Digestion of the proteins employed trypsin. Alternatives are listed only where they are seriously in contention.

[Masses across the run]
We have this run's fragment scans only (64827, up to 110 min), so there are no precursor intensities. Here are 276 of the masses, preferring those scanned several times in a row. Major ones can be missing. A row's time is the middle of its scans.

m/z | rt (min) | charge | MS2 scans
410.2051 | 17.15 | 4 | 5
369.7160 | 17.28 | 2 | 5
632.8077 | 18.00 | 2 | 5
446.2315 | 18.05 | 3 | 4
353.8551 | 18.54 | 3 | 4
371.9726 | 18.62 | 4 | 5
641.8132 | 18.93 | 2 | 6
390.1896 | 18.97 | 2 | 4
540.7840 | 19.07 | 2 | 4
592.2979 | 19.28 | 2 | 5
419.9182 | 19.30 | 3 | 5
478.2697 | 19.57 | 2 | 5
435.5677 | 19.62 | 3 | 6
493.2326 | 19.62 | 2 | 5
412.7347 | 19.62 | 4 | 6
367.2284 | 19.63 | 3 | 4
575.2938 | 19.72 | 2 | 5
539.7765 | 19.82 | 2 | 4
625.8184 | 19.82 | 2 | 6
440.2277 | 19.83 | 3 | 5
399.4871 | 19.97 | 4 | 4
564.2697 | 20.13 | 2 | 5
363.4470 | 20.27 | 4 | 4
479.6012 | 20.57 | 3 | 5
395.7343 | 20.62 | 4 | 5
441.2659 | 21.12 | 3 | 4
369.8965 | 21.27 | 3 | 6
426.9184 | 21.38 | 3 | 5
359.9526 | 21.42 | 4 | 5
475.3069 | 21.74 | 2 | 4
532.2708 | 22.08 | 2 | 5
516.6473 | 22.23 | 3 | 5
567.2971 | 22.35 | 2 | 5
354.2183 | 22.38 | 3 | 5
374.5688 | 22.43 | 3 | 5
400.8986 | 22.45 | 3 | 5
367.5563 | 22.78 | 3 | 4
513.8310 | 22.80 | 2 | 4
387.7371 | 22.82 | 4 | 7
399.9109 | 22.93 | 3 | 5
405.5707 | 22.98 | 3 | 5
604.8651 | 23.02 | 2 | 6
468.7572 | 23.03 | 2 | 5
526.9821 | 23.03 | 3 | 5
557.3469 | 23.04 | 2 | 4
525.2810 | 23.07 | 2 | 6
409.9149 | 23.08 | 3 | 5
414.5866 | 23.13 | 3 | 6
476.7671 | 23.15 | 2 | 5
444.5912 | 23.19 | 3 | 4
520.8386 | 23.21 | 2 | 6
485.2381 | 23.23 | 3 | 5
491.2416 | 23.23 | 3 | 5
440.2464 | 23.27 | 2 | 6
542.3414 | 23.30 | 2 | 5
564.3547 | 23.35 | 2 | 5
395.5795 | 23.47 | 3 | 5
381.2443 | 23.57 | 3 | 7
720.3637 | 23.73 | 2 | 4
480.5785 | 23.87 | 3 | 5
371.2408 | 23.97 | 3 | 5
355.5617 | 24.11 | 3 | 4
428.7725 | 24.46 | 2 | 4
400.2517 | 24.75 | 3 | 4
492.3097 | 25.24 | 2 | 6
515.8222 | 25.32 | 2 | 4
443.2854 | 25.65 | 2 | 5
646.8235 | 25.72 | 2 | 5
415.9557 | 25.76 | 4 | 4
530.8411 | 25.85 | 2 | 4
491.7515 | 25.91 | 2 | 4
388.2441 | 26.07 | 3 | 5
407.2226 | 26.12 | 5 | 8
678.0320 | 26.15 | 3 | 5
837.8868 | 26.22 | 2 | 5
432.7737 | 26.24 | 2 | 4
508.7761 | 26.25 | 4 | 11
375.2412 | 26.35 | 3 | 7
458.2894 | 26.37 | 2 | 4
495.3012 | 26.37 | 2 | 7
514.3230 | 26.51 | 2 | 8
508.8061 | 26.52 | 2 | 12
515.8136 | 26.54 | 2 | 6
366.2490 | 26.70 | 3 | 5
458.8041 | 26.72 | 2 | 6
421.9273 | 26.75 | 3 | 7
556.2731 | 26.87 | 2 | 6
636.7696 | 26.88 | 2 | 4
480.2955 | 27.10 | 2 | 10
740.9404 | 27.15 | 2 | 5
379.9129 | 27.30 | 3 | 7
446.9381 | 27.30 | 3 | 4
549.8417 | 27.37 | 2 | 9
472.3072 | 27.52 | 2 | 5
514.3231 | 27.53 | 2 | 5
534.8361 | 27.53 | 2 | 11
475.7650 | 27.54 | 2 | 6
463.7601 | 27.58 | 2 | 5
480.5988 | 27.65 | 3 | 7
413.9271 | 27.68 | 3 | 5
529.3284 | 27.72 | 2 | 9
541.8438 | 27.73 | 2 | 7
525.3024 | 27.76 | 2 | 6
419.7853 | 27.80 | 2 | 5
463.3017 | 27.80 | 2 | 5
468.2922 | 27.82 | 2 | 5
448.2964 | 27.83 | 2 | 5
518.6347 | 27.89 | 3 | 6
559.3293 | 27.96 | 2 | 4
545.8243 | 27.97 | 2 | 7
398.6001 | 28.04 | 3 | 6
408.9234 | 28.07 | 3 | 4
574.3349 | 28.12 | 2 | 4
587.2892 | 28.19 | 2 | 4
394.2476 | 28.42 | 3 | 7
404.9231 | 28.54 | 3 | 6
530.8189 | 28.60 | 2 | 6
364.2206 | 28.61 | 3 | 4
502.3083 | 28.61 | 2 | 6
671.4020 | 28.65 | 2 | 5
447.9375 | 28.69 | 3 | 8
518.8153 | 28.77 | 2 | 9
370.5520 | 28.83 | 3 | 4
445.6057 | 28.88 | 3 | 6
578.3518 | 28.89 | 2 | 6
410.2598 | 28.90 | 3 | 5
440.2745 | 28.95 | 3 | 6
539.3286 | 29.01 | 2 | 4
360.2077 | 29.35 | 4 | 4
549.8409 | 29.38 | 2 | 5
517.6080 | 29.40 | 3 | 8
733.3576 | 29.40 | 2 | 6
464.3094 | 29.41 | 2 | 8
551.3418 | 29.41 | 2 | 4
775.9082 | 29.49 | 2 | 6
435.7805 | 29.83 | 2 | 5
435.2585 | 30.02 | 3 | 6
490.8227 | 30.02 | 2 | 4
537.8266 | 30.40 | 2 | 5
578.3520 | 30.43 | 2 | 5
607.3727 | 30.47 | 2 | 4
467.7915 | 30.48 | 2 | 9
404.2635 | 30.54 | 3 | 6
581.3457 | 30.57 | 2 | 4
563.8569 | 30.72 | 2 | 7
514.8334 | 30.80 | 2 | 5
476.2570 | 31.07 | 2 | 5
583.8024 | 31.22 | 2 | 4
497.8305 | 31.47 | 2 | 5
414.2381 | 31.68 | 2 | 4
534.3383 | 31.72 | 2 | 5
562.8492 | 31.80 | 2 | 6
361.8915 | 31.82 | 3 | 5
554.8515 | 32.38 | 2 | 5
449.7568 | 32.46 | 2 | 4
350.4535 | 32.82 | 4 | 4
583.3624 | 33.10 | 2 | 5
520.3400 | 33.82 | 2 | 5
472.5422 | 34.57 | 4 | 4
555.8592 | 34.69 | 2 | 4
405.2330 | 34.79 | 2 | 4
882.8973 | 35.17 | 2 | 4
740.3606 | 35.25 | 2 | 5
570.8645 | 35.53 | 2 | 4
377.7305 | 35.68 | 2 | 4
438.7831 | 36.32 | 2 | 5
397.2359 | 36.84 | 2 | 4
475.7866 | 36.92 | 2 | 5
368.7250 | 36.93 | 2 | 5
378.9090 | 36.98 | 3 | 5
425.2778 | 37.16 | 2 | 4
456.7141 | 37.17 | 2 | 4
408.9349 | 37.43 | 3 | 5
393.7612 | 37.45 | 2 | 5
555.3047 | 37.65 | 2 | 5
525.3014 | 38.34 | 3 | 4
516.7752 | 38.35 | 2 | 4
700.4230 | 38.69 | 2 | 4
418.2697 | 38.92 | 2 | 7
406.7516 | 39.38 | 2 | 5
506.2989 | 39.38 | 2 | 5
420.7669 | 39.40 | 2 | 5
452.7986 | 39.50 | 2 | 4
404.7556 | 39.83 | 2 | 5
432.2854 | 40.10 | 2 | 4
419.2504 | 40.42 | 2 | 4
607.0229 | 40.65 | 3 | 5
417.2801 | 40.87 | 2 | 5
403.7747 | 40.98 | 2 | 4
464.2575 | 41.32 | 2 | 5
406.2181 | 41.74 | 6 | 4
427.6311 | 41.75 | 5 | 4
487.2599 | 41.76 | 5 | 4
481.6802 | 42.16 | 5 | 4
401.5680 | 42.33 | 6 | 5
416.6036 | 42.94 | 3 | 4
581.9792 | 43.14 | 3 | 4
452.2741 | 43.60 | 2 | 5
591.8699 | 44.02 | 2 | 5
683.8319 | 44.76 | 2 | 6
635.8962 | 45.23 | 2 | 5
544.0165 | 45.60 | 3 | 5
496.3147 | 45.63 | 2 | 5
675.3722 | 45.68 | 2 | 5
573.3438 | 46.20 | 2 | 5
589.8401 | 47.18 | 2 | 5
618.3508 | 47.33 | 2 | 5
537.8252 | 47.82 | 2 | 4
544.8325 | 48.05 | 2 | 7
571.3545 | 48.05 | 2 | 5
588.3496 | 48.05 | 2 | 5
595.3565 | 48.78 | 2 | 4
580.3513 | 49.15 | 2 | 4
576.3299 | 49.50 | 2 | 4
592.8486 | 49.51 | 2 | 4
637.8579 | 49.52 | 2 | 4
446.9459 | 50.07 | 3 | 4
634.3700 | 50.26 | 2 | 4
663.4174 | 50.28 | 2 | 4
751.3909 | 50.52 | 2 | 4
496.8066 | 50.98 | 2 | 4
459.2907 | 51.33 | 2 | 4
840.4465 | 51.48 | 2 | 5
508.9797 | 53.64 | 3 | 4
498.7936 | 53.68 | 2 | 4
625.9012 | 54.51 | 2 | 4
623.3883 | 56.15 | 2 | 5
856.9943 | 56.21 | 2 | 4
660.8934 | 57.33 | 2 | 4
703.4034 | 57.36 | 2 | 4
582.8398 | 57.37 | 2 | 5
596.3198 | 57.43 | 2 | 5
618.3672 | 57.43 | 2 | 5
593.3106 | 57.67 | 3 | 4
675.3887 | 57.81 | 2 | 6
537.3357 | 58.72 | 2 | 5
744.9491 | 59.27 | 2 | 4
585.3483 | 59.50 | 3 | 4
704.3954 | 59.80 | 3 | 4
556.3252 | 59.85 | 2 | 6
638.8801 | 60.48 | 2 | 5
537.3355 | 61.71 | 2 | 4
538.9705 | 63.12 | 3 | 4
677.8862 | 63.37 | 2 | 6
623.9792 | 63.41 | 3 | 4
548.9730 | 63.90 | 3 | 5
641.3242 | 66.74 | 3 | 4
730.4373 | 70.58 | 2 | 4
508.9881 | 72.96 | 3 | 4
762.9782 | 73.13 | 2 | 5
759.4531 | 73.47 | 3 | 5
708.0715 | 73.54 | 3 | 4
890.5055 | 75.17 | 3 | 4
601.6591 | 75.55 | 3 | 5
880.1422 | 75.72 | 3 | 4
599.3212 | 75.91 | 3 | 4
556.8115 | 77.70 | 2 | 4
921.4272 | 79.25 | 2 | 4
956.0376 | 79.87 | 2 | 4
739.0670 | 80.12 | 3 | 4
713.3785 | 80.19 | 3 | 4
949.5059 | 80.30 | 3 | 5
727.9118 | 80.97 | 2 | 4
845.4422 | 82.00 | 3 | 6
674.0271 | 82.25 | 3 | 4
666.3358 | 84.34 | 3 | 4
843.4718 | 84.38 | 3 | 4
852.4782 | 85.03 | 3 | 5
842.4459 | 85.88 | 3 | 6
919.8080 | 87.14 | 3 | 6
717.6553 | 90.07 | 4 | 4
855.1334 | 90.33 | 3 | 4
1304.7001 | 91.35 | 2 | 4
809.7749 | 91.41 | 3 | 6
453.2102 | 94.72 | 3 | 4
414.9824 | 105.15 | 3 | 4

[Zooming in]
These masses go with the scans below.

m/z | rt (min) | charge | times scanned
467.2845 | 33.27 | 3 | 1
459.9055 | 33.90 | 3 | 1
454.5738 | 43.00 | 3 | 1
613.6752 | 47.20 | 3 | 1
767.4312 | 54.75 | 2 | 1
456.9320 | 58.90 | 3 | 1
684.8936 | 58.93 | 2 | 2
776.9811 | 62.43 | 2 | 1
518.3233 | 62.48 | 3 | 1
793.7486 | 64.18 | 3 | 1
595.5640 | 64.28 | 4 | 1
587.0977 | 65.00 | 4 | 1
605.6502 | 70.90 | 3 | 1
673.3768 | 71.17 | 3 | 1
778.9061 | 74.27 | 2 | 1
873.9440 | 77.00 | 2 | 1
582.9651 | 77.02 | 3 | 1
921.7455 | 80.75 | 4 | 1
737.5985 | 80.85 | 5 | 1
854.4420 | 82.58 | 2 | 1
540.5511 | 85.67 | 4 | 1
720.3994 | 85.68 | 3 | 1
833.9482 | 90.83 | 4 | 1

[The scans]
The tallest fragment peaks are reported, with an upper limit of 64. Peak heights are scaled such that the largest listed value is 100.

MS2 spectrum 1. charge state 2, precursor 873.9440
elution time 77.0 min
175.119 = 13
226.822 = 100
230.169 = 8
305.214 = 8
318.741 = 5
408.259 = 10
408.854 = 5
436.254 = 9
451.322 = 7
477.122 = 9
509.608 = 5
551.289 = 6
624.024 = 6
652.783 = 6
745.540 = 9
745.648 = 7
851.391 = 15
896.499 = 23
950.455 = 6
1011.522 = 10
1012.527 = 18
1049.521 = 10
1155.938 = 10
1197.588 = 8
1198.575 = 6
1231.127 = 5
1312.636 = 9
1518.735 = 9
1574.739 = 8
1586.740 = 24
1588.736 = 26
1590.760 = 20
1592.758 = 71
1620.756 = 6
Match: [TMTpro]-MNADDVVFTFQR [99%]
Fragment annotation: 175.12: y1 | 305.21: whole tag | 408.26: a1 | 436.25: b1 | 551.29: y4 | 851.39: b5 | 896.50: y7 | 950.46: b6 | 1011.52: y8 | 1049.52: b7 | 1197.59: y10

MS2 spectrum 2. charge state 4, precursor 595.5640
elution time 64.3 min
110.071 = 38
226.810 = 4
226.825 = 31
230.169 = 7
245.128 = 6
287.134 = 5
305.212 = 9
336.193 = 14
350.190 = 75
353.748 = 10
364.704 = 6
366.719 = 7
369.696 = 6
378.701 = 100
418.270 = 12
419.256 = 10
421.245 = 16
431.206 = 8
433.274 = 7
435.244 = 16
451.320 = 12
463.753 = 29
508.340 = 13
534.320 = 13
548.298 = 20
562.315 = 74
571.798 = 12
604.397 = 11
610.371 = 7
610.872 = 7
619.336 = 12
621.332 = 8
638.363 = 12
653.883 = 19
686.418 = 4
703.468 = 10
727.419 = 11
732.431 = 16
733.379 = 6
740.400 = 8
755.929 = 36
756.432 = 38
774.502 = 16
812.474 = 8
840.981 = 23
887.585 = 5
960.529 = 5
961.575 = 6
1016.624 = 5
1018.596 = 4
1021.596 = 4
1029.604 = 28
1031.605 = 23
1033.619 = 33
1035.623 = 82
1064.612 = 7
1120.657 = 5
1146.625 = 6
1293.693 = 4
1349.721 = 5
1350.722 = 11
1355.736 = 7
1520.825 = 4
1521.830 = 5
Match: [TMTpro]-NEANNQEPFWLHSGK[TMTpro] [99%]
Fragment annotation: 110.07: imm. H | 305.21: whole tag | 366.72: y4^2 | 419.26: b1 | 451.32: y1 | 508.34: y2 | 548.30: b2 | 619.34: b3 | 638.36: y8^2 | 732.43: y4 | 733.38: b4
Further peaks fit a co-eluting peptide: [TMTpro]-SIVVAIER/2 at m/z 595.87, with 604.40: b3 | 686.42: y6 | 703.47: b4 | 774.50: b5 | 887.59: b6 | 1016.62: b7

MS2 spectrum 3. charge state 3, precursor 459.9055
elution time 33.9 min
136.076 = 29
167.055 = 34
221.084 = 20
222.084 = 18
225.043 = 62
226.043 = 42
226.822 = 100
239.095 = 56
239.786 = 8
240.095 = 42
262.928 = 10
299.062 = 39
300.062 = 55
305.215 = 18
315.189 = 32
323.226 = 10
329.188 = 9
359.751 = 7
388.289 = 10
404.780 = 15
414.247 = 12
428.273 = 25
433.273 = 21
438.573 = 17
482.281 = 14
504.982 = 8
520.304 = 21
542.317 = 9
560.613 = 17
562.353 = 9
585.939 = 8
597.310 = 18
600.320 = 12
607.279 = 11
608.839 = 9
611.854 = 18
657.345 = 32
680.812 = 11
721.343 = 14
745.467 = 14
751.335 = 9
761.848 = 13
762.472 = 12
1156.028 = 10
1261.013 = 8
Match: [TMTpro]-QSHGWM[Oxidation]GVR [90%]
Fragment annotation: 305.22: whole tag | 329.19: b3^2 | 414.25: y4-64 | 433.27: b1 | 438.57: p-64^3 | 520.30: b2 | 657.35: y6-64 | 721.34: y6

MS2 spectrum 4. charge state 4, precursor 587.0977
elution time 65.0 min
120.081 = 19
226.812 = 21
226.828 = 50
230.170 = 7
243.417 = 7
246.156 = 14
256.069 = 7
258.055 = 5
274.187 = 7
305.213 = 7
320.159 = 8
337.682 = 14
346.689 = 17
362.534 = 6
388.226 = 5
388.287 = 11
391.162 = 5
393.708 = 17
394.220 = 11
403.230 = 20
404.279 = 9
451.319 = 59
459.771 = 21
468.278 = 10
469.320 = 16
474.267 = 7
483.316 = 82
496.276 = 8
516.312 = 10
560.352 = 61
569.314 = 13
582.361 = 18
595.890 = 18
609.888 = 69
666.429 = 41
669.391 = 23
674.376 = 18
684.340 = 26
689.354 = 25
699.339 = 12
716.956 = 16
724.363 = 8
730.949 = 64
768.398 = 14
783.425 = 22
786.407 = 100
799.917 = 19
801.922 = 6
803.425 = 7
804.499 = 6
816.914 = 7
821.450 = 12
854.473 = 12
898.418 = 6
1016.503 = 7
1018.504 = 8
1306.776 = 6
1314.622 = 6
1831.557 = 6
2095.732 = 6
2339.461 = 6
Match: [TMTpro]-VEK[TMTpro]PGVLEVPTAENVR [99%]
Fragment annotation: 274.19: y2 | 305.21: whole tag | 388.23: y3 | 393.71: y7^2 | 404.28: b1 | 483.32: b3^2 | 496.28: internal PGVLE | 560.35: b5^2 | 609.89: b6^2 | 666.43: b7^2 | 689.35: y6 | 730.95: b8^2 | 768.40: y7-18 | 786.41: y7

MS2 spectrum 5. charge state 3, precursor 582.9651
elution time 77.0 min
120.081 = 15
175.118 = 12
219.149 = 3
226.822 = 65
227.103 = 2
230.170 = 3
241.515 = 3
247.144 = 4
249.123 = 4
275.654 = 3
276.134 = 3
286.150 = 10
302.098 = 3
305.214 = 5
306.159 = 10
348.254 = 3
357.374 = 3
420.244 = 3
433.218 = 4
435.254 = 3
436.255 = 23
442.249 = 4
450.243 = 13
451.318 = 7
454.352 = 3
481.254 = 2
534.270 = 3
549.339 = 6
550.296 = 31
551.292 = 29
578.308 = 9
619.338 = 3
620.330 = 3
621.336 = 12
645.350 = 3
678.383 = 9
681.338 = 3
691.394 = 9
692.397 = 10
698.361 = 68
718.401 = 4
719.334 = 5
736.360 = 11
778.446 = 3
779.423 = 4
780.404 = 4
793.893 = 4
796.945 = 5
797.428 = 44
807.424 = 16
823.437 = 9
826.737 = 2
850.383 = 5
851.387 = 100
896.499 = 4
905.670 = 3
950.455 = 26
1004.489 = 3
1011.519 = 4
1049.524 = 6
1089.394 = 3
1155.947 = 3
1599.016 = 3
The same neutral mass as scan 1, in a different charge state and at about the same time. Shared peaks include scan 1's b1, b5, b6, b7, y1, y4, y7 and y8.
Match: [TMTpro]-MNADDVVFTFQR [99%]
Fragment annotation: 120.08: imm. F | 175.12: y1 | 219.15: internal VF-28 | 247.14: internal VF | 249.12: internal FT | 276.13: internal FQ | 286.15: y2-17 | 302.10: internal ADD | 305.21: whole tag | 433.22: y3-17 | 436.26: b1 | 450.24: y3 | 534.27: y4-17 | 550.30: b2 | 551.29: y4 | 621.34: b3 | 681.34: y5-17 | 698.36: y5 | 719.33: b4-17 | 736.36: b4 | 779.42: y6-18 | 780.40: y6-17 | 797.43: y6 | 851.39: b5 | 896.50: y7 | 950.46: b6 | 1011.52: y8 | 1049.52: b7

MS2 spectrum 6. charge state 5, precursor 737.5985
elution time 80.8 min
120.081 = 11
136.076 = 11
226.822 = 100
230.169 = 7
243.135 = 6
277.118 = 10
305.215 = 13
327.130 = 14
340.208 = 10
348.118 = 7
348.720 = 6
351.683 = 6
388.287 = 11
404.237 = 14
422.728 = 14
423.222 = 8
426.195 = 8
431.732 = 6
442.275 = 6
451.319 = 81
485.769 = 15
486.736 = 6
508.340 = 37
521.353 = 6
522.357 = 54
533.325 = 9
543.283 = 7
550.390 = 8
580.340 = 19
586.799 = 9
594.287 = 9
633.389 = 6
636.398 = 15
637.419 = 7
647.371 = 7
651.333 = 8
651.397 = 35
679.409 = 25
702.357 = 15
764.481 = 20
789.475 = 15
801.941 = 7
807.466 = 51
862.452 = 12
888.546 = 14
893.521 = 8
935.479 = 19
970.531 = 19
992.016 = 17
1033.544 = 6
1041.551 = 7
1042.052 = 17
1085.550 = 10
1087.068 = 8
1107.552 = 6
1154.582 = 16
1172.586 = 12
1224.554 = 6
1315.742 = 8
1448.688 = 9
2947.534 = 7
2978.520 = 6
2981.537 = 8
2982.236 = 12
Match: [TMTpro]-VENNTLNLTWNHELVPGGDVSVINQQGK[TMTpro] [90%]
Fragment annotation: 305.22: whole tag | 327.13: internal PGGD | 426.20: internal PGGDV | 451.32: y1 | 508.34: y2 | 533.33: b2 | 580.34: y8-18^2 | 636.40: y3 | 647.37: b3 | 801.94: y13^2 | 862.45: b5 | 935.48: b13^2 | 992.02: b14^2 | 1041.55: b15^2
Further peaks fit a co-eluting peptide: [TMTpro]-FQVQYDSFELEAK[TMTpro]/3 at m/z 738.06, with 522.36: y2 | 651.40: y3 | 679.41: b3 | 764.48: y4 | 807.47: b4 | 893.52: y5 | 970.53: b5 | 1085.55: b6 | 1172.59: b7

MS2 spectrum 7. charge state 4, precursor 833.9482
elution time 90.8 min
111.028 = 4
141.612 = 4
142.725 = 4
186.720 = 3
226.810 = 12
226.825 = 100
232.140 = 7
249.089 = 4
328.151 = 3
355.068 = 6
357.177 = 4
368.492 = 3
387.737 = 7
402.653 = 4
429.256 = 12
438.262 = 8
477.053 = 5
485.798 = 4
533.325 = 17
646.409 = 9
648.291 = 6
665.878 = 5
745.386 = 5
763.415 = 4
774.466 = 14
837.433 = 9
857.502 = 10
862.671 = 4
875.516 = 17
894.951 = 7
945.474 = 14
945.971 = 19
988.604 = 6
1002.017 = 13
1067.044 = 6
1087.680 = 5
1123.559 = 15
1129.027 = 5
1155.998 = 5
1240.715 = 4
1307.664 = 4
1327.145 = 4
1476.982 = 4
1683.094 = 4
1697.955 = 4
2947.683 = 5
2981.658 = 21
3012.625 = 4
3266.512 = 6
Match: [TMTpro]-VELQTLVNEITDSETYK[TMTpro]ITEADGR [99%]
Fragment annotation: 232.14: y2 | 357.18: internal NEI | 533.33: b2 | 646.41: b3 | 648.29: y6 | 774.47: b4 | 837.43: y12^2 | 857.50: b5-18 | 875.52: b5 | 894.95: y13^2 | 945.47: y14^2 | 945.97: y14^2 iso1 | 988.60: b6 | 1002.02: y15^2 | 1123.56: y17^2

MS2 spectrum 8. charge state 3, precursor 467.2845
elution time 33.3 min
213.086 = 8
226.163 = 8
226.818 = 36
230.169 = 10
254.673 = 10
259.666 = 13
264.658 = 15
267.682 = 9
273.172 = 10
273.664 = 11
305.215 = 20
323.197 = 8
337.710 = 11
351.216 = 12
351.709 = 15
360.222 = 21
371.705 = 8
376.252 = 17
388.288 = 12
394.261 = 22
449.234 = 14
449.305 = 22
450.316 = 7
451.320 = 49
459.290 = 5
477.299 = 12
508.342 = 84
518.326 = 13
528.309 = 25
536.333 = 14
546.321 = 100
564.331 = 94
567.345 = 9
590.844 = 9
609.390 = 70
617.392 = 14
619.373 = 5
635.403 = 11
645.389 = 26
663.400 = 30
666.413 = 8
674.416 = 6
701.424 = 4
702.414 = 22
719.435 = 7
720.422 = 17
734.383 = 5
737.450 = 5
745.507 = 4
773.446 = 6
Match: [TMTpro]-ATSVQTGK[TMTpro] [99%]
Fragment annotation: 226.16: y1^2 | 254.67: y2^2 | 305.22: whole tag | 360.22: y4-18^2 | 376.25: b1 | 449.31: a2 | 451.32: y1 | 459.29: b2-18 | 477.30: b2 | 508.34: y2 | 536.33: a3 | 546.32: b3-18 | 564.33: b3 | 609.39: y3 | 635.40: a4 | 645.39: b4-18 | 663.40: b4 | 719.44: y4-18 | 720.42: y4-17 | 737.45: y4 | 773.45: b5-18

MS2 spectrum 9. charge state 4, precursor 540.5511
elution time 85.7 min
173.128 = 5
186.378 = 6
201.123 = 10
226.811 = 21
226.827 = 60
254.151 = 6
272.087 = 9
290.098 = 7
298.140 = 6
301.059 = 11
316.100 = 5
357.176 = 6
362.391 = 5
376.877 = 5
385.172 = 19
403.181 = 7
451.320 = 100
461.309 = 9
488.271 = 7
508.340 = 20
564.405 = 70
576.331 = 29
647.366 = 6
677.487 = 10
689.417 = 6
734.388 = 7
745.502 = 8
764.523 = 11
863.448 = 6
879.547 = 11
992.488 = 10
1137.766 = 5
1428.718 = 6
Match: [TMTpro]-GVDASEEFLSALQGK[TMTpro] [99%]
Fragment annotation: 451.32: y1 | 461.31: b2 | 508.34: y2 | 576.33: b3 | 647.37: b4 | 734.39: b5 | 863.45: b6 | 992.49: b7

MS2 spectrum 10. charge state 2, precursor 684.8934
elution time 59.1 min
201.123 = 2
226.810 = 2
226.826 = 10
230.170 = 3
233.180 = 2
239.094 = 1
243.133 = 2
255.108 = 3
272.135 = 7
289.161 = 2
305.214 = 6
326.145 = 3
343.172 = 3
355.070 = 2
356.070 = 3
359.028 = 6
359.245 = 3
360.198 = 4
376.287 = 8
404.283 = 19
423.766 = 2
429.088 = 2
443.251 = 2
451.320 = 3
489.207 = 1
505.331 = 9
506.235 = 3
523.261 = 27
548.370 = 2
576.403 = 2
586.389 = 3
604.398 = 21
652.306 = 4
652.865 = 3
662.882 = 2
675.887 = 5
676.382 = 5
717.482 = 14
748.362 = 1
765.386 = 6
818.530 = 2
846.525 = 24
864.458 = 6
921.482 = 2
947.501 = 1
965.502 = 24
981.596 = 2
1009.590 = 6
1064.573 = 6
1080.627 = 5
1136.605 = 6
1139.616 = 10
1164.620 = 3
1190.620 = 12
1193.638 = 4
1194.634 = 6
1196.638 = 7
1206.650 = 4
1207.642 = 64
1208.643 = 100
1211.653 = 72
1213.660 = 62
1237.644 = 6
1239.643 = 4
Match: [TMTpro]-VTVIEYANR [99%]
Fragment annotation: 272.14: y2-17 | 289.16: y2 | 305.21: whole tag | 343.17: y3-17 | 360.20: y3 | 376.29: a1 | 404.28: b1 | 443.25: internal TVIE | 505.33: b2 | 506.24: y4-17 | 523.26: y4 | 576.40: a3 | 586.39: b3-18 | 604.40: b3 | 652.31: y5 | 675.89: p-18^2 | 676.38: p-17^2 | 717.48: b4 | 748.36: y6-17 | 765.39: y6 | 818.53: a5 | 846.53: b5 | 864.46: y7 | 947.50: y8-18 | 965.50: y8 | 981.60: a6 | 1009.59: b6 | 1080.63: b7

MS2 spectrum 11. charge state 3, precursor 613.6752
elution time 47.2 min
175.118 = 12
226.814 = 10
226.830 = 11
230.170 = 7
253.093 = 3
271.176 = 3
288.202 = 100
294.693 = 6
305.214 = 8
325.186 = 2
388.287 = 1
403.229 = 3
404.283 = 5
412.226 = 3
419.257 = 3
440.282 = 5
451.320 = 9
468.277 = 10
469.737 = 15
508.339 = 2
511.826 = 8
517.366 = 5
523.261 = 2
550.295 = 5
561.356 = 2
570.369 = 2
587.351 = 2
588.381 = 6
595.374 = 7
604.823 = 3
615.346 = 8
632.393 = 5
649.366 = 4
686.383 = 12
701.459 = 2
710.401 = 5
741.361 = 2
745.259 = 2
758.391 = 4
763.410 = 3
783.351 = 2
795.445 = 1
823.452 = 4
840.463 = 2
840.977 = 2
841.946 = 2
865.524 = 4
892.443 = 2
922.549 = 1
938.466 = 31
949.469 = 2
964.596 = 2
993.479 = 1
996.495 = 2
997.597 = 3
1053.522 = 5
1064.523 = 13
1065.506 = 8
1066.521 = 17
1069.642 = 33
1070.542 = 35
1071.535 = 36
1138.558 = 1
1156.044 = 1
Match: [TMTpro]-NMVNEGSTLHK[TMTpro] at M+1 [90%]
Fragment annotation: 294.69: y2^2 | 305.21: whole tag | 419.26: b1 | 451.32: y1 | 550.30: b2 | 570.37: y2-18 | 588.38: y2 | 649.37: b3 | 701.46: y3 | 763.41: b4 | 892.44: b5 | 949.47: b6

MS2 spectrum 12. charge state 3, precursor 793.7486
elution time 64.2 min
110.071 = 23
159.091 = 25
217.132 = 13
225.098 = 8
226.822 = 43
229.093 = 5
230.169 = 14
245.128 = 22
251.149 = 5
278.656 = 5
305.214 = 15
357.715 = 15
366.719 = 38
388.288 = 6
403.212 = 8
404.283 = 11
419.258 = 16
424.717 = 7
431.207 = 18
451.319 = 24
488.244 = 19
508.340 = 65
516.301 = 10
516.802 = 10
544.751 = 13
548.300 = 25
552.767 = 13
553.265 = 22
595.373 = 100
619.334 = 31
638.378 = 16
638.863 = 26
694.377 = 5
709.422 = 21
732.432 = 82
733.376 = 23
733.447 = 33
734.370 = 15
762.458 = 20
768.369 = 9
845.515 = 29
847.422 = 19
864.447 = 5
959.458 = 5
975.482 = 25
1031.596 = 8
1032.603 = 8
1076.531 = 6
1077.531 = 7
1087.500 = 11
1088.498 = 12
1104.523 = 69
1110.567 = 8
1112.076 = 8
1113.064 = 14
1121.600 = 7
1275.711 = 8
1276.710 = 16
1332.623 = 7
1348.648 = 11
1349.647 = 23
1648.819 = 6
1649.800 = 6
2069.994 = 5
The same neutral mass as scan 2, at another charge and at about the same time. Recurring here: scan 2's b1, b2, b3, b4, y1, y2, y4 and y4^2.
Match: [TMTpro]-NEANNQEPFWLHSGK[TMTpro] [99%]
Fragment annotation: 110.07: imm. H | 159.09: imm. W | 217.13: internal PF-28 | 225.10: internal HS | 229.09: internal NN | 245.13: internal PF | 251.15: internal LH | 305.21: whole tag | 357.72: y4-18^2 | 366.72: y4^2 | 419.26: b1 | 431.21: internal PFW | 451.32: y1 | 508.34: y2 | 516.30: y6^2 | 516.80: y6^2 iso1 | 548.30: b2 | 595.37: y3 | 619.33: b3 | 732.43: y4 | 733.38: b4 | 845.52: y5 | 847.42: b5 | 975.48: b6 | 1031.60: y6 | 1032.60: y6 iso1 | 1076.53: a7 | 1077.53: a7 iso1 | 1087.50: b7-17 | 1088.50: b7-17 iso1 | 1104.52: b7 | 1275.71: y8 | 1348.65: b9

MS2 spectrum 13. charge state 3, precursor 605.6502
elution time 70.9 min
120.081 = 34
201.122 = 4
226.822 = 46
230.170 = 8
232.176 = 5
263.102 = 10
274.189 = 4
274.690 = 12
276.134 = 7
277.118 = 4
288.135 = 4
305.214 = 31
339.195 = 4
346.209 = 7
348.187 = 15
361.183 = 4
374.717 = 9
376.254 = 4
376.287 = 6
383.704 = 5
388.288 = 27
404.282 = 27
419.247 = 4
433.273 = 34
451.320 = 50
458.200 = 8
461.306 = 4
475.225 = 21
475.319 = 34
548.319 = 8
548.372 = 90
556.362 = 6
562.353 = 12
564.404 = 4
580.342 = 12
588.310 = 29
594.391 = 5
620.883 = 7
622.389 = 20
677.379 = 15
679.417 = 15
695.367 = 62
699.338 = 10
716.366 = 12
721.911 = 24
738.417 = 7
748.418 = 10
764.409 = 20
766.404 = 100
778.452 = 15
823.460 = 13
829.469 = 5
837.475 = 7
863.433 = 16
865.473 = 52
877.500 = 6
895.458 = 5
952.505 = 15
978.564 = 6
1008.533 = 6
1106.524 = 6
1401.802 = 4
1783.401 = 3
Match: [TMTpro]-VAFSGGEFQLNADR [99%]
Fragment annotation: 120.08: imm. F | 305.21: whole tag | 361.18: y3 | 376.29: a1 | 404.28: b1 | 458.20: y4-17 | 475.23: y4 | 475.32: b2 | 588.31: y5 | 594.39: a3 | 622.39: b3 | 699.34: y6-17 | 716.37: y6 | 823.46: b6 | 863.43: y7 | 952.51: b7 | 1106.52: y10
Further peaks fit a co-eluting peptide: [TMTpro]-QFDAVLSDEK[TMTpro]MPK[TMTpro]/4 at m/z 605.85, with 451.32: y1 | 548.37: y2 | 580.34: b2 | 679.42: y3 | 695.37: b3 | 766.40: b4 | 865.47: b5

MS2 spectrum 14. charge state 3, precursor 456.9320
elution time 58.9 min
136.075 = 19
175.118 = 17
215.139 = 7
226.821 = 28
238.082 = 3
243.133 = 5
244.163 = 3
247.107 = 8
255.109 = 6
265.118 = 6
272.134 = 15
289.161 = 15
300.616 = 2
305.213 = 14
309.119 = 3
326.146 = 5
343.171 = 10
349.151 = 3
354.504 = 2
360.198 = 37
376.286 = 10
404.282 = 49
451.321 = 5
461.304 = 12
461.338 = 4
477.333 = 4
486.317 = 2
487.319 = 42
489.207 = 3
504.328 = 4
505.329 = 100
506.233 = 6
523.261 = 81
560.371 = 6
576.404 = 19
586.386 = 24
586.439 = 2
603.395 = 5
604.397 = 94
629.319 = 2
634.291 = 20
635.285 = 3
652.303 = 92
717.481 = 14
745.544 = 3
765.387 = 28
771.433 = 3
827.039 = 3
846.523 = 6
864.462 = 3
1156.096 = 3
Same neutral mass as scan 10, at another charge and at about the same time. Recurring here: that scan's b4, b5, y2, y3, y4, y5, y6 and y7.
Match: [TMTpro]-VTVIEYANR [99%]
Fragment annotation: 136.08: imm. Y | 175.12: y1 | 215.14: internal IE-28 | 243.13: internal IE | 272.13: y2-17 | 289.16: y2 | 305.21: whole tag | 343.17: y3-17 | 349.15: internal YAN | 360.20: y3 | 376.29: a1 | 404.28: b1 | 477.33: a2 | 487.32: b2-18 | 505.33: b2 | 506.23: y4-17 | 523.26: y4 | 576.40: a3 | 586.39: b3-18 | 604.40: b3 | 634.29: y5-18 | 652.30: y5 | 717.48: b4 | 765.39: y6 | 846.52: b5 | 864.46: y7

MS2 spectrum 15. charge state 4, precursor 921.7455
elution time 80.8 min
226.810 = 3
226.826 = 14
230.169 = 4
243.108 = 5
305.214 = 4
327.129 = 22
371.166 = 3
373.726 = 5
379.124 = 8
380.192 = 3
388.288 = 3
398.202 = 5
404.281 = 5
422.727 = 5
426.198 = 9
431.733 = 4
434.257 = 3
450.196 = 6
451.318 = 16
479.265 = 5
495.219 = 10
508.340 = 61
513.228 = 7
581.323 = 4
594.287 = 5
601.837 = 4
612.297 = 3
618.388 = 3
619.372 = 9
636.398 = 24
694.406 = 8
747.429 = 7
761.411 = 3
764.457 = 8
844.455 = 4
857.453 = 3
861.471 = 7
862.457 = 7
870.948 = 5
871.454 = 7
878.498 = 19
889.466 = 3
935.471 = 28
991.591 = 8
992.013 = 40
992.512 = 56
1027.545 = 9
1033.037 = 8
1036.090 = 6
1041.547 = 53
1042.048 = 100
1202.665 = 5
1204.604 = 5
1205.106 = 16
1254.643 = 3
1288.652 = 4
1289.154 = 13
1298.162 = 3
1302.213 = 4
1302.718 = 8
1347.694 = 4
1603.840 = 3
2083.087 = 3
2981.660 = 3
The same neutral mass as scan 6, at another charge and at about the same time. The peaks in common include that scan's b5, b13^2, b14^2, b15^2, y1, y2 and y3.
Match: [TMTpro]-VENNTLNLTWNHELVPGGDVSVINQQGK[TMTpro] [99%]
Fragment annotation: 243.11: internal NQ | 305.21: whole tag | 327.13: internal PGGD | 371.17: internal NQQ | 380.19: internal HEL | 404.28: b1 | 426.20: internal PGGDV | 451.32: y1 | 508.34: y2 | 513.23: internal PGGDVS | 618.39: y3-18 | 619.37: a3 | 636.40: y3 | 747.43: y4-17 | 761.41: b4 | 764.46: y4 | 861.47: y5-17 | 862.46: b5 | 870.95: b12^2 | 871.45: b12^2 iso1 | 878.50: y5 | 935.47: b13^2 | 991.59: y6 | 992.01: b14^2 | 992.51: b14^2 iso1 | 1033.04: b15-17^2 | 1041.55: b15^2 | 1042.05: b15^2 iso1 | 1202.67: b8 | 1204.60: b19^2 | 1288.65: b21-18^2 | 1289.15: b21-17^2 | 1603.84: b11

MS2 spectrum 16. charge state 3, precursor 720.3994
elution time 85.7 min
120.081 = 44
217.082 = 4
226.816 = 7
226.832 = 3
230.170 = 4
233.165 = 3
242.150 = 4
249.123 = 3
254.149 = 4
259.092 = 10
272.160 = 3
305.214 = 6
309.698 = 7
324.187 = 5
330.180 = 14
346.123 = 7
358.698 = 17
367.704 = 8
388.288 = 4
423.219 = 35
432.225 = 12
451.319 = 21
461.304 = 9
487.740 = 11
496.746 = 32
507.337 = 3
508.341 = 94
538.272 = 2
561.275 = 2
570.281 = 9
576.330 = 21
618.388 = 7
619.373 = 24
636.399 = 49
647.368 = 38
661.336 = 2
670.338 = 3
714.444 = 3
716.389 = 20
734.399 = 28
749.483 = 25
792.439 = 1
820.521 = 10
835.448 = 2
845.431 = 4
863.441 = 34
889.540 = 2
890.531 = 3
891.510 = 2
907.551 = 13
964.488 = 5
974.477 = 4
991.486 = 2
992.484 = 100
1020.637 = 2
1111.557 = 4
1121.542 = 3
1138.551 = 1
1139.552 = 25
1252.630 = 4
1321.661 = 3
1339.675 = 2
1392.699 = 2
Same neutral mass as scan 9, at another charge and at about the same time. Shared peaks include that scan's b2, b3, b4, b5, b6, b7, y1 and y2.
Match: [TMTpro]-GVDASEEFLSALQGK[TMTpro] [99%]
Fragment annotation: 120.08: imm. F | 217.08: internal SE | 242.15: internal LQ | 254.15: internal LSA-18 | 259.09: internal EE | 272.16: internal LSA | 305.21: whole tag | 346.12: internal SEE | 451.32: y1 | 461.30: b2 | 508.34: y2 | 576.33: b3 | 618.39: y3-18 | 619.37: y3-17 | 636.40: y3 | 647.37: b4 | 716.39: b5-18 | 734.40: b5 | 749.48: y4 | 792.44: y12^2 | 820.52: y5 | 835.45: a6 | 845.43: b6-18 | 863.44: b6 | 889.54: y6-18 | 890.53: y6-17 | 907.55: y6 | 964.49: a7 | 974.48: b7-18 | 992.48: b7 | 1020.64: y7 | 1111.56: a8 | 1121.54: b8-18 | 1139.55: b8 | 1252.63: b9 | 1321.66: b10-18 | 1339.68: b10 | 1392.70: b11-18

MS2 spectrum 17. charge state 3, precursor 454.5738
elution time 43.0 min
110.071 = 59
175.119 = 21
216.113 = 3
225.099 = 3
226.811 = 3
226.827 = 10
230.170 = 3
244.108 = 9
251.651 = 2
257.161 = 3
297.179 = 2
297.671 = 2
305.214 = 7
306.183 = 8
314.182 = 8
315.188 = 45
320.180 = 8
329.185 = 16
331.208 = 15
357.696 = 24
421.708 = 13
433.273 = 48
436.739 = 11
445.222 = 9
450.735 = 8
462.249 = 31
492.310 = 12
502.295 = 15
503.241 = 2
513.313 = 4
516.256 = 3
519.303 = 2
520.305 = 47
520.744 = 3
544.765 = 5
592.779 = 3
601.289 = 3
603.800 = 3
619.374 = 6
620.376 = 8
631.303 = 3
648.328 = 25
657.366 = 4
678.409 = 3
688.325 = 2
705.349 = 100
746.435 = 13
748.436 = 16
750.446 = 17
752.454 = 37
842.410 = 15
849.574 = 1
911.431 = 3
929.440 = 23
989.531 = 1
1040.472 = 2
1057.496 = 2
Compared with scan 3, this peptide measures about 16.00 Da lighter. Shared peaks include scan 3's b1, b2 and b3^2. Shifted by that mass: that scan's y6 to 705.35.
Match: [TMTpro]-QSHGWMGVR [99%]
Fragment annotation: 110.07: imm. H | 175.12: y1 | 216.11: internal GW-28 | 225.10: internal SH | 244.11: internal GW | 257.16: y2-17 | 305.21: whole tag | 314.18: y3-17 | 320.18: b3-18^2 | 329.19: b3^2 | 331.21: y3 | 357.70: b4^2 | 421.71: y7^2 | 433.27: b1 | 445.22: y4-17 | 450.74: b5^2 | 462.25: y4 | 492.31: a2 | 502.30: b2-18 | 516.26: b6^2 | 520.31: b2 | 544.77: b7^2 | 631.30: y5-17 | 648.33: y5 | 657.37: b3 | 688.33: y6-17 | 705.35: y6 | 842.41: y7 | 911.43: y8-18 | 929.44: y8

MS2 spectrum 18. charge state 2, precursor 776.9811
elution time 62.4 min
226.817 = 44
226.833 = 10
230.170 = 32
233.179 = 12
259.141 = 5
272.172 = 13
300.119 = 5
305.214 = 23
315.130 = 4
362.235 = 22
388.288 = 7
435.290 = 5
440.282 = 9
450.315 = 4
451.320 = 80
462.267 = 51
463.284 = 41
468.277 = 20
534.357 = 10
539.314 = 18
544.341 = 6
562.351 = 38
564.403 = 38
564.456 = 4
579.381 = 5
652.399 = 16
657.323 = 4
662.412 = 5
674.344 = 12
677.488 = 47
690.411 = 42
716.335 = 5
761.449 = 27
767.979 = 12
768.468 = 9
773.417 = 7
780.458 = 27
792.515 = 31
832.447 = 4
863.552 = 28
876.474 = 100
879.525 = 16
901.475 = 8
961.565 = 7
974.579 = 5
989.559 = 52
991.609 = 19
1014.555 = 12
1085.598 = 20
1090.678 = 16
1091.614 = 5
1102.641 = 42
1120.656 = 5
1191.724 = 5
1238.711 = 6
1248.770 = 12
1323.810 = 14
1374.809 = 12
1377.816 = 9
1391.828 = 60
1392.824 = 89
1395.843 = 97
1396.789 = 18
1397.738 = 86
Match: [TMTpro]-GTVQADILK[TMTpro] [99%]
Fragment annotation: 305.21: whole tag | 315.13: internal QAD | 362.24: b1 | 435.29: a2 | 451.32: y1 | 463.28: b2 | 534.36: a3 | 544.34: b3-18 | 562.35: b3 | 564.40: y2 | 662.41: a4 | 677.49: y3 | 690.41: b4 | 761.45: b5 | 767.98: p-18^2 | 768.47: p-17^2 | 792.52: y4 | 863.55: y5 | 876.47: b6 | 961.57: a7 | 974.58: y6-17 | 989.56: b7 | 991.61: y6 | 1090.68: y7 | 1102.64: b8 | 1191.72: y8
Further peaks fit a co-eluting peptide: [TMTpro]-YAIQVPDSVTR/2 at m/z 776.94, with 462.27: y4 | 539.31: b2 | 652.40: b3 | 674.34: y6 | 773.42: y7 | 780.46: b4 | 879.53: b5 | 901.48: y8 | 1014.56: y9 | 1085.60: y10

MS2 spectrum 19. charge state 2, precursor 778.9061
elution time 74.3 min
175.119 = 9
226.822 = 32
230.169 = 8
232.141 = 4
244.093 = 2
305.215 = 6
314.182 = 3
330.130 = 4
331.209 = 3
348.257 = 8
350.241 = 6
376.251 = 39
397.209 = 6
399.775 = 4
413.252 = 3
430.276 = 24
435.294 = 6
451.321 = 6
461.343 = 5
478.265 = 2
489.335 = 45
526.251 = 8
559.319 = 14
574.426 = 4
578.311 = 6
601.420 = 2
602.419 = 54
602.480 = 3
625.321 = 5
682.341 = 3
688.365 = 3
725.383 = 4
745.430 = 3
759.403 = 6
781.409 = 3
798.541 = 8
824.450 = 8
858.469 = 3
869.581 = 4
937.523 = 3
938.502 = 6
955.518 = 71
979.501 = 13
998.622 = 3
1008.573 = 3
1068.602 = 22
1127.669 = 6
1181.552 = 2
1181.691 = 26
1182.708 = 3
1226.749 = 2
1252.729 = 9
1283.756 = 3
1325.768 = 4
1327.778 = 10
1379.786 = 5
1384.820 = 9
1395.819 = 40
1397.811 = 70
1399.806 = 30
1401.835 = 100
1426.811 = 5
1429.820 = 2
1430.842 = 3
Match: [TMTpro]-ASDFVLAMGQ[Deamidated]GR [75%]
Fragment annotation: 175.12: y1 | 232.14: y2 | 305.22: whole tag | 348.26: a1 | 376.25: b1 | 435.29: a2 | 578.31: b3 | 725.38: b4 | 824.45: b5 | 937.52: b6 | 979.50: y9 | 1008.57: b7 | 1181.55: y11

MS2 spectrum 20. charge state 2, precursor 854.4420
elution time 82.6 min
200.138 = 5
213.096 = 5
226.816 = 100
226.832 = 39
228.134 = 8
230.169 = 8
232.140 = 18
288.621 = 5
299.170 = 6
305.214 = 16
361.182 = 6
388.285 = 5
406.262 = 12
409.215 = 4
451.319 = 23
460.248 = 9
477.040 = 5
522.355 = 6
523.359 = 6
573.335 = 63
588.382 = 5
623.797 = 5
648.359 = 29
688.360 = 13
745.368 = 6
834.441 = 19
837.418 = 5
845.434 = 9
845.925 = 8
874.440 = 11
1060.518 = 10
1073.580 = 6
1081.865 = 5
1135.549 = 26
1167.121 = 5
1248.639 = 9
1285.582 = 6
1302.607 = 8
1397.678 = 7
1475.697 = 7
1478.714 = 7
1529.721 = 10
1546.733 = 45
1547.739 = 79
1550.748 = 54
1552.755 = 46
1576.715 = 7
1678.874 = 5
Match: [TMTpro]-TNQWWDIVEGR [99%]
Fragment annotation: 232.14: y2 | 305.21: whole tag | 361.18: y3 | 406.26: b1 | 460.25: y4 | 573.34: y5 | 648.36: b3 | 688.36: y6 | 834.44: b4 | 845.43: p-18^2 | 845.93: p-17^2 | 874.44: y7 | 1060.52: y8 | 1135.55: b6 | 1248.64: b7 | 1285.58: y10-17 | 1302.61: y10

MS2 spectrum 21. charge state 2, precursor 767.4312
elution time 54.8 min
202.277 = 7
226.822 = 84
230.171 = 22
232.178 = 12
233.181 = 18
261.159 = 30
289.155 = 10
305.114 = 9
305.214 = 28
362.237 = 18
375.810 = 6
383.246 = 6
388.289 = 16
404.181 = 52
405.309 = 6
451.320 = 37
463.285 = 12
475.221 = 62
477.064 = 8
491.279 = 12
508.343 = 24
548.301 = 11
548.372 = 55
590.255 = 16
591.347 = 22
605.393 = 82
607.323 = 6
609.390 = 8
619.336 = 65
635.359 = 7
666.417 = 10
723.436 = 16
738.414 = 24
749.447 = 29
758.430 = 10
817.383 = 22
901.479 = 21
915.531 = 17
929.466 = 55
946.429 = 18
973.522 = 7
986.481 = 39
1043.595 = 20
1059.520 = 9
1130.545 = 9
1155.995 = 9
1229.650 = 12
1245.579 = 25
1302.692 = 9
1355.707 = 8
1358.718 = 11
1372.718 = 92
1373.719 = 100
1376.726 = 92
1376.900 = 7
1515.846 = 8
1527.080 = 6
Match: [TMTpro]-GEGAFYGPK[TMTpro] [99%]
Fragment annotation: 305.21: whole tag | 362.24: b1 | 451.32: y1 | 463.29: a2 | 491.28: b2 | 548.30: b3 | 548.37: y2 | 591.35: a4 | 605.39: y3 | 619.34: b4 | 758.43: p-18^2 | 901.48: a6 | 915.53: y5 | 929.47: b6 | 986.48: b7 | 1043.60: y7

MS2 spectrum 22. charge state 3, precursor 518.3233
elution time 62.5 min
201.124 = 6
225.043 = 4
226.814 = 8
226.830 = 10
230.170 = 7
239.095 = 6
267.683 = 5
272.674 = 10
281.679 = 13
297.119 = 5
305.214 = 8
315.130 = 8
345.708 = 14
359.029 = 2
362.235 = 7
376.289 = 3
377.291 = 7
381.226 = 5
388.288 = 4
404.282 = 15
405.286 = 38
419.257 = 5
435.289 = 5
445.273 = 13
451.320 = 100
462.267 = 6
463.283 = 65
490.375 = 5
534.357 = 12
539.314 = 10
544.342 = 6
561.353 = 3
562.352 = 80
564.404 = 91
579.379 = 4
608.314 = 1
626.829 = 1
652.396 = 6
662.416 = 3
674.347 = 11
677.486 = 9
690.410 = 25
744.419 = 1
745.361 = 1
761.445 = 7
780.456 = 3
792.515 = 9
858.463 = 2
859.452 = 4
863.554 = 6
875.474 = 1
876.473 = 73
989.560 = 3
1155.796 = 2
The same neutral mass as scan 18, at another charge and at about the same time. Shared peaks include that scan's b5, b6, b7, y1, y2, y3, y4 and y5.
Match: [TMTpro]-GTVQADILK[TMTpro] [99%]
Fragment annotation: 201.12: internal TV | 305.21: whole tag | 315.13: internal QAD | 362.24: b1 | 435.29: a2 | 445.27: b2-18 | 451.32: y1 | 463.28: b2 | 534.36: a3 | 544.34: b3-18 | 562.35: b3 | 564.40: y2 | 662.42: a4 | 677.49: y3 | 690.41: b4 | 744.42: b5-17 | 761.45: b5 | 792.52: y4 | 858.46: b6-18 | 859.45: b6-17 | 863.55: y5 | 876.47: b6 | 989.56: b7
Further peaks fit a co-eluting peptide: [TMTpro]-YAIQVPDSVTR/3 at m/z 518.29, with 462.27: y4 | 539.31: b2 | 652.40: b3 | 674.35: y6 | 780.46: b4

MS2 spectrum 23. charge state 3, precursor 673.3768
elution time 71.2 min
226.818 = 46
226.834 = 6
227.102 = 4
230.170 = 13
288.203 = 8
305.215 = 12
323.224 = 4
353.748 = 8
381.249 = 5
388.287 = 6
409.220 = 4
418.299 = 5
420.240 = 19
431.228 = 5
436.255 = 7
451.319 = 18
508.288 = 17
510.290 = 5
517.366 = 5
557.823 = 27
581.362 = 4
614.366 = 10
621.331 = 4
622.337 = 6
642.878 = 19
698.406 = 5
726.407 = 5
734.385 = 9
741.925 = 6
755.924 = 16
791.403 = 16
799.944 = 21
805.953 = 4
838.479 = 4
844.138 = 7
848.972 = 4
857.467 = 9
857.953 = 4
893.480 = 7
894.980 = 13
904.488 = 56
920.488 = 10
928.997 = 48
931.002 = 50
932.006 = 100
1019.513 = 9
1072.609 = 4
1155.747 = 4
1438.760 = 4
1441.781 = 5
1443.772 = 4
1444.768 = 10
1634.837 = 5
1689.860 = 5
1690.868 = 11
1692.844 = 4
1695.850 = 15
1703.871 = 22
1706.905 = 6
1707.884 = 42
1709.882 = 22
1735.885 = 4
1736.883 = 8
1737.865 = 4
Match: [TMTpro]-DFK[TMTpro]DLGPEVSFR [99%]
Fragment annotation: 305.22: whole tag | 409.22: y3 | 420.24: b1 | 508.29: y4 | 557.82: b4^2 | 614.37: b5^2 | 642.88: b6^2 | 726.41: y10^2 | 734.39: y6 | 755.92: b8^2 | 791.40: y7 | 799.94: y11^2 | 848.97: b10^2 | 904.49: y8 | 1019.51: y9

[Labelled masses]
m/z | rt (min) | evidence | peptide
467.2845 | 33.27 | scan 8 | [TMTpro]-ATSVQTGK[TMTpro]
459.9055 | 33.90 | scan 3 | [TMTpro]-QSHGWM[Oxidation]GVR
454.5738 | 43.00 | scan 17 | [TMTpro]-QSHGWMGVR
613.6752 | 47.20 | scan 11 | [TMTpro]-NMVNEGSTLHK[TMTpro] at M+1
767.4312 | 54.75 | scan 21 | [TMTpro]-GEGAFYGPK[TMTpro]
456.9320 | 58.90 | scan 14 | [TMTpro]-VTVIEYANR
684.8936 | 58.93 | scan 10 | [TMTpro]-VTVIEYANR
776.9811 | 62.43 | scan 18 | [TMTpro]-GTVQADILK[TMTpro]
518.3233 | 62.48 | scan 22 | [TMTpro]-GTVQADILK[TMTpro]
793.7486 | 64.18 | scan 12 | [TMTpro]-NEANNQEPFWLHSGK[TMTpro]
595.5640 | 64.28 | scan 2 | [TMTpro]-NEANNQEPFWLHSGK[TMTpro]
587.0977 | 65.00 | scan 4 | [TMTpro]-VEK[TMTpro]PGVLEVPTAENVR
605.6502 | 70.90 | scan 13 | [TMTpro]-VAFSGGEFQLNADR
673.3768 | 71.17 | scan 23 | [TMTpro]-DFK[TMTpro]DLGPEVSFR
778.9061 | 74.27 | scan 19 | [TMTpro]-ASDFVLAMGQ[Deamidated]GR (uncertain)
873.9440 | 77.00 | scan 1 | [TMTpro]-MNADDVVFTFQR
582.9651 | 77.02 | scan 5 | [TMTpro]-MNADDVVFTFQR
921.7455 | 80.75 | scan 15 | [TMTpro]-VENNTLNLTWNHELVPGGDVSVINQQGK[TMTpro]
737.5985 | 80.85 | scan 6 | [TMTpro]-VENNTLNLTWNHELVPGGDVSVINQQGK[TMTpro]
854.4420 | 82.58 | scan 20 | [TMTpro]-TNQWWDIVEGR
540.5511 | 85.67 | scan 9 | [TMTpro]-GVDASEEFLSALQGK[TMTpro]
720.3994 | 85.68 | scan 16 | [TMTpro]-GVDASEEFLSALQGK[TMTpro]
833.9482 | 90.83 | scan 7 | [TMTpro]-VELQTLVNEITDSETYK[TMTpro]ITEADGR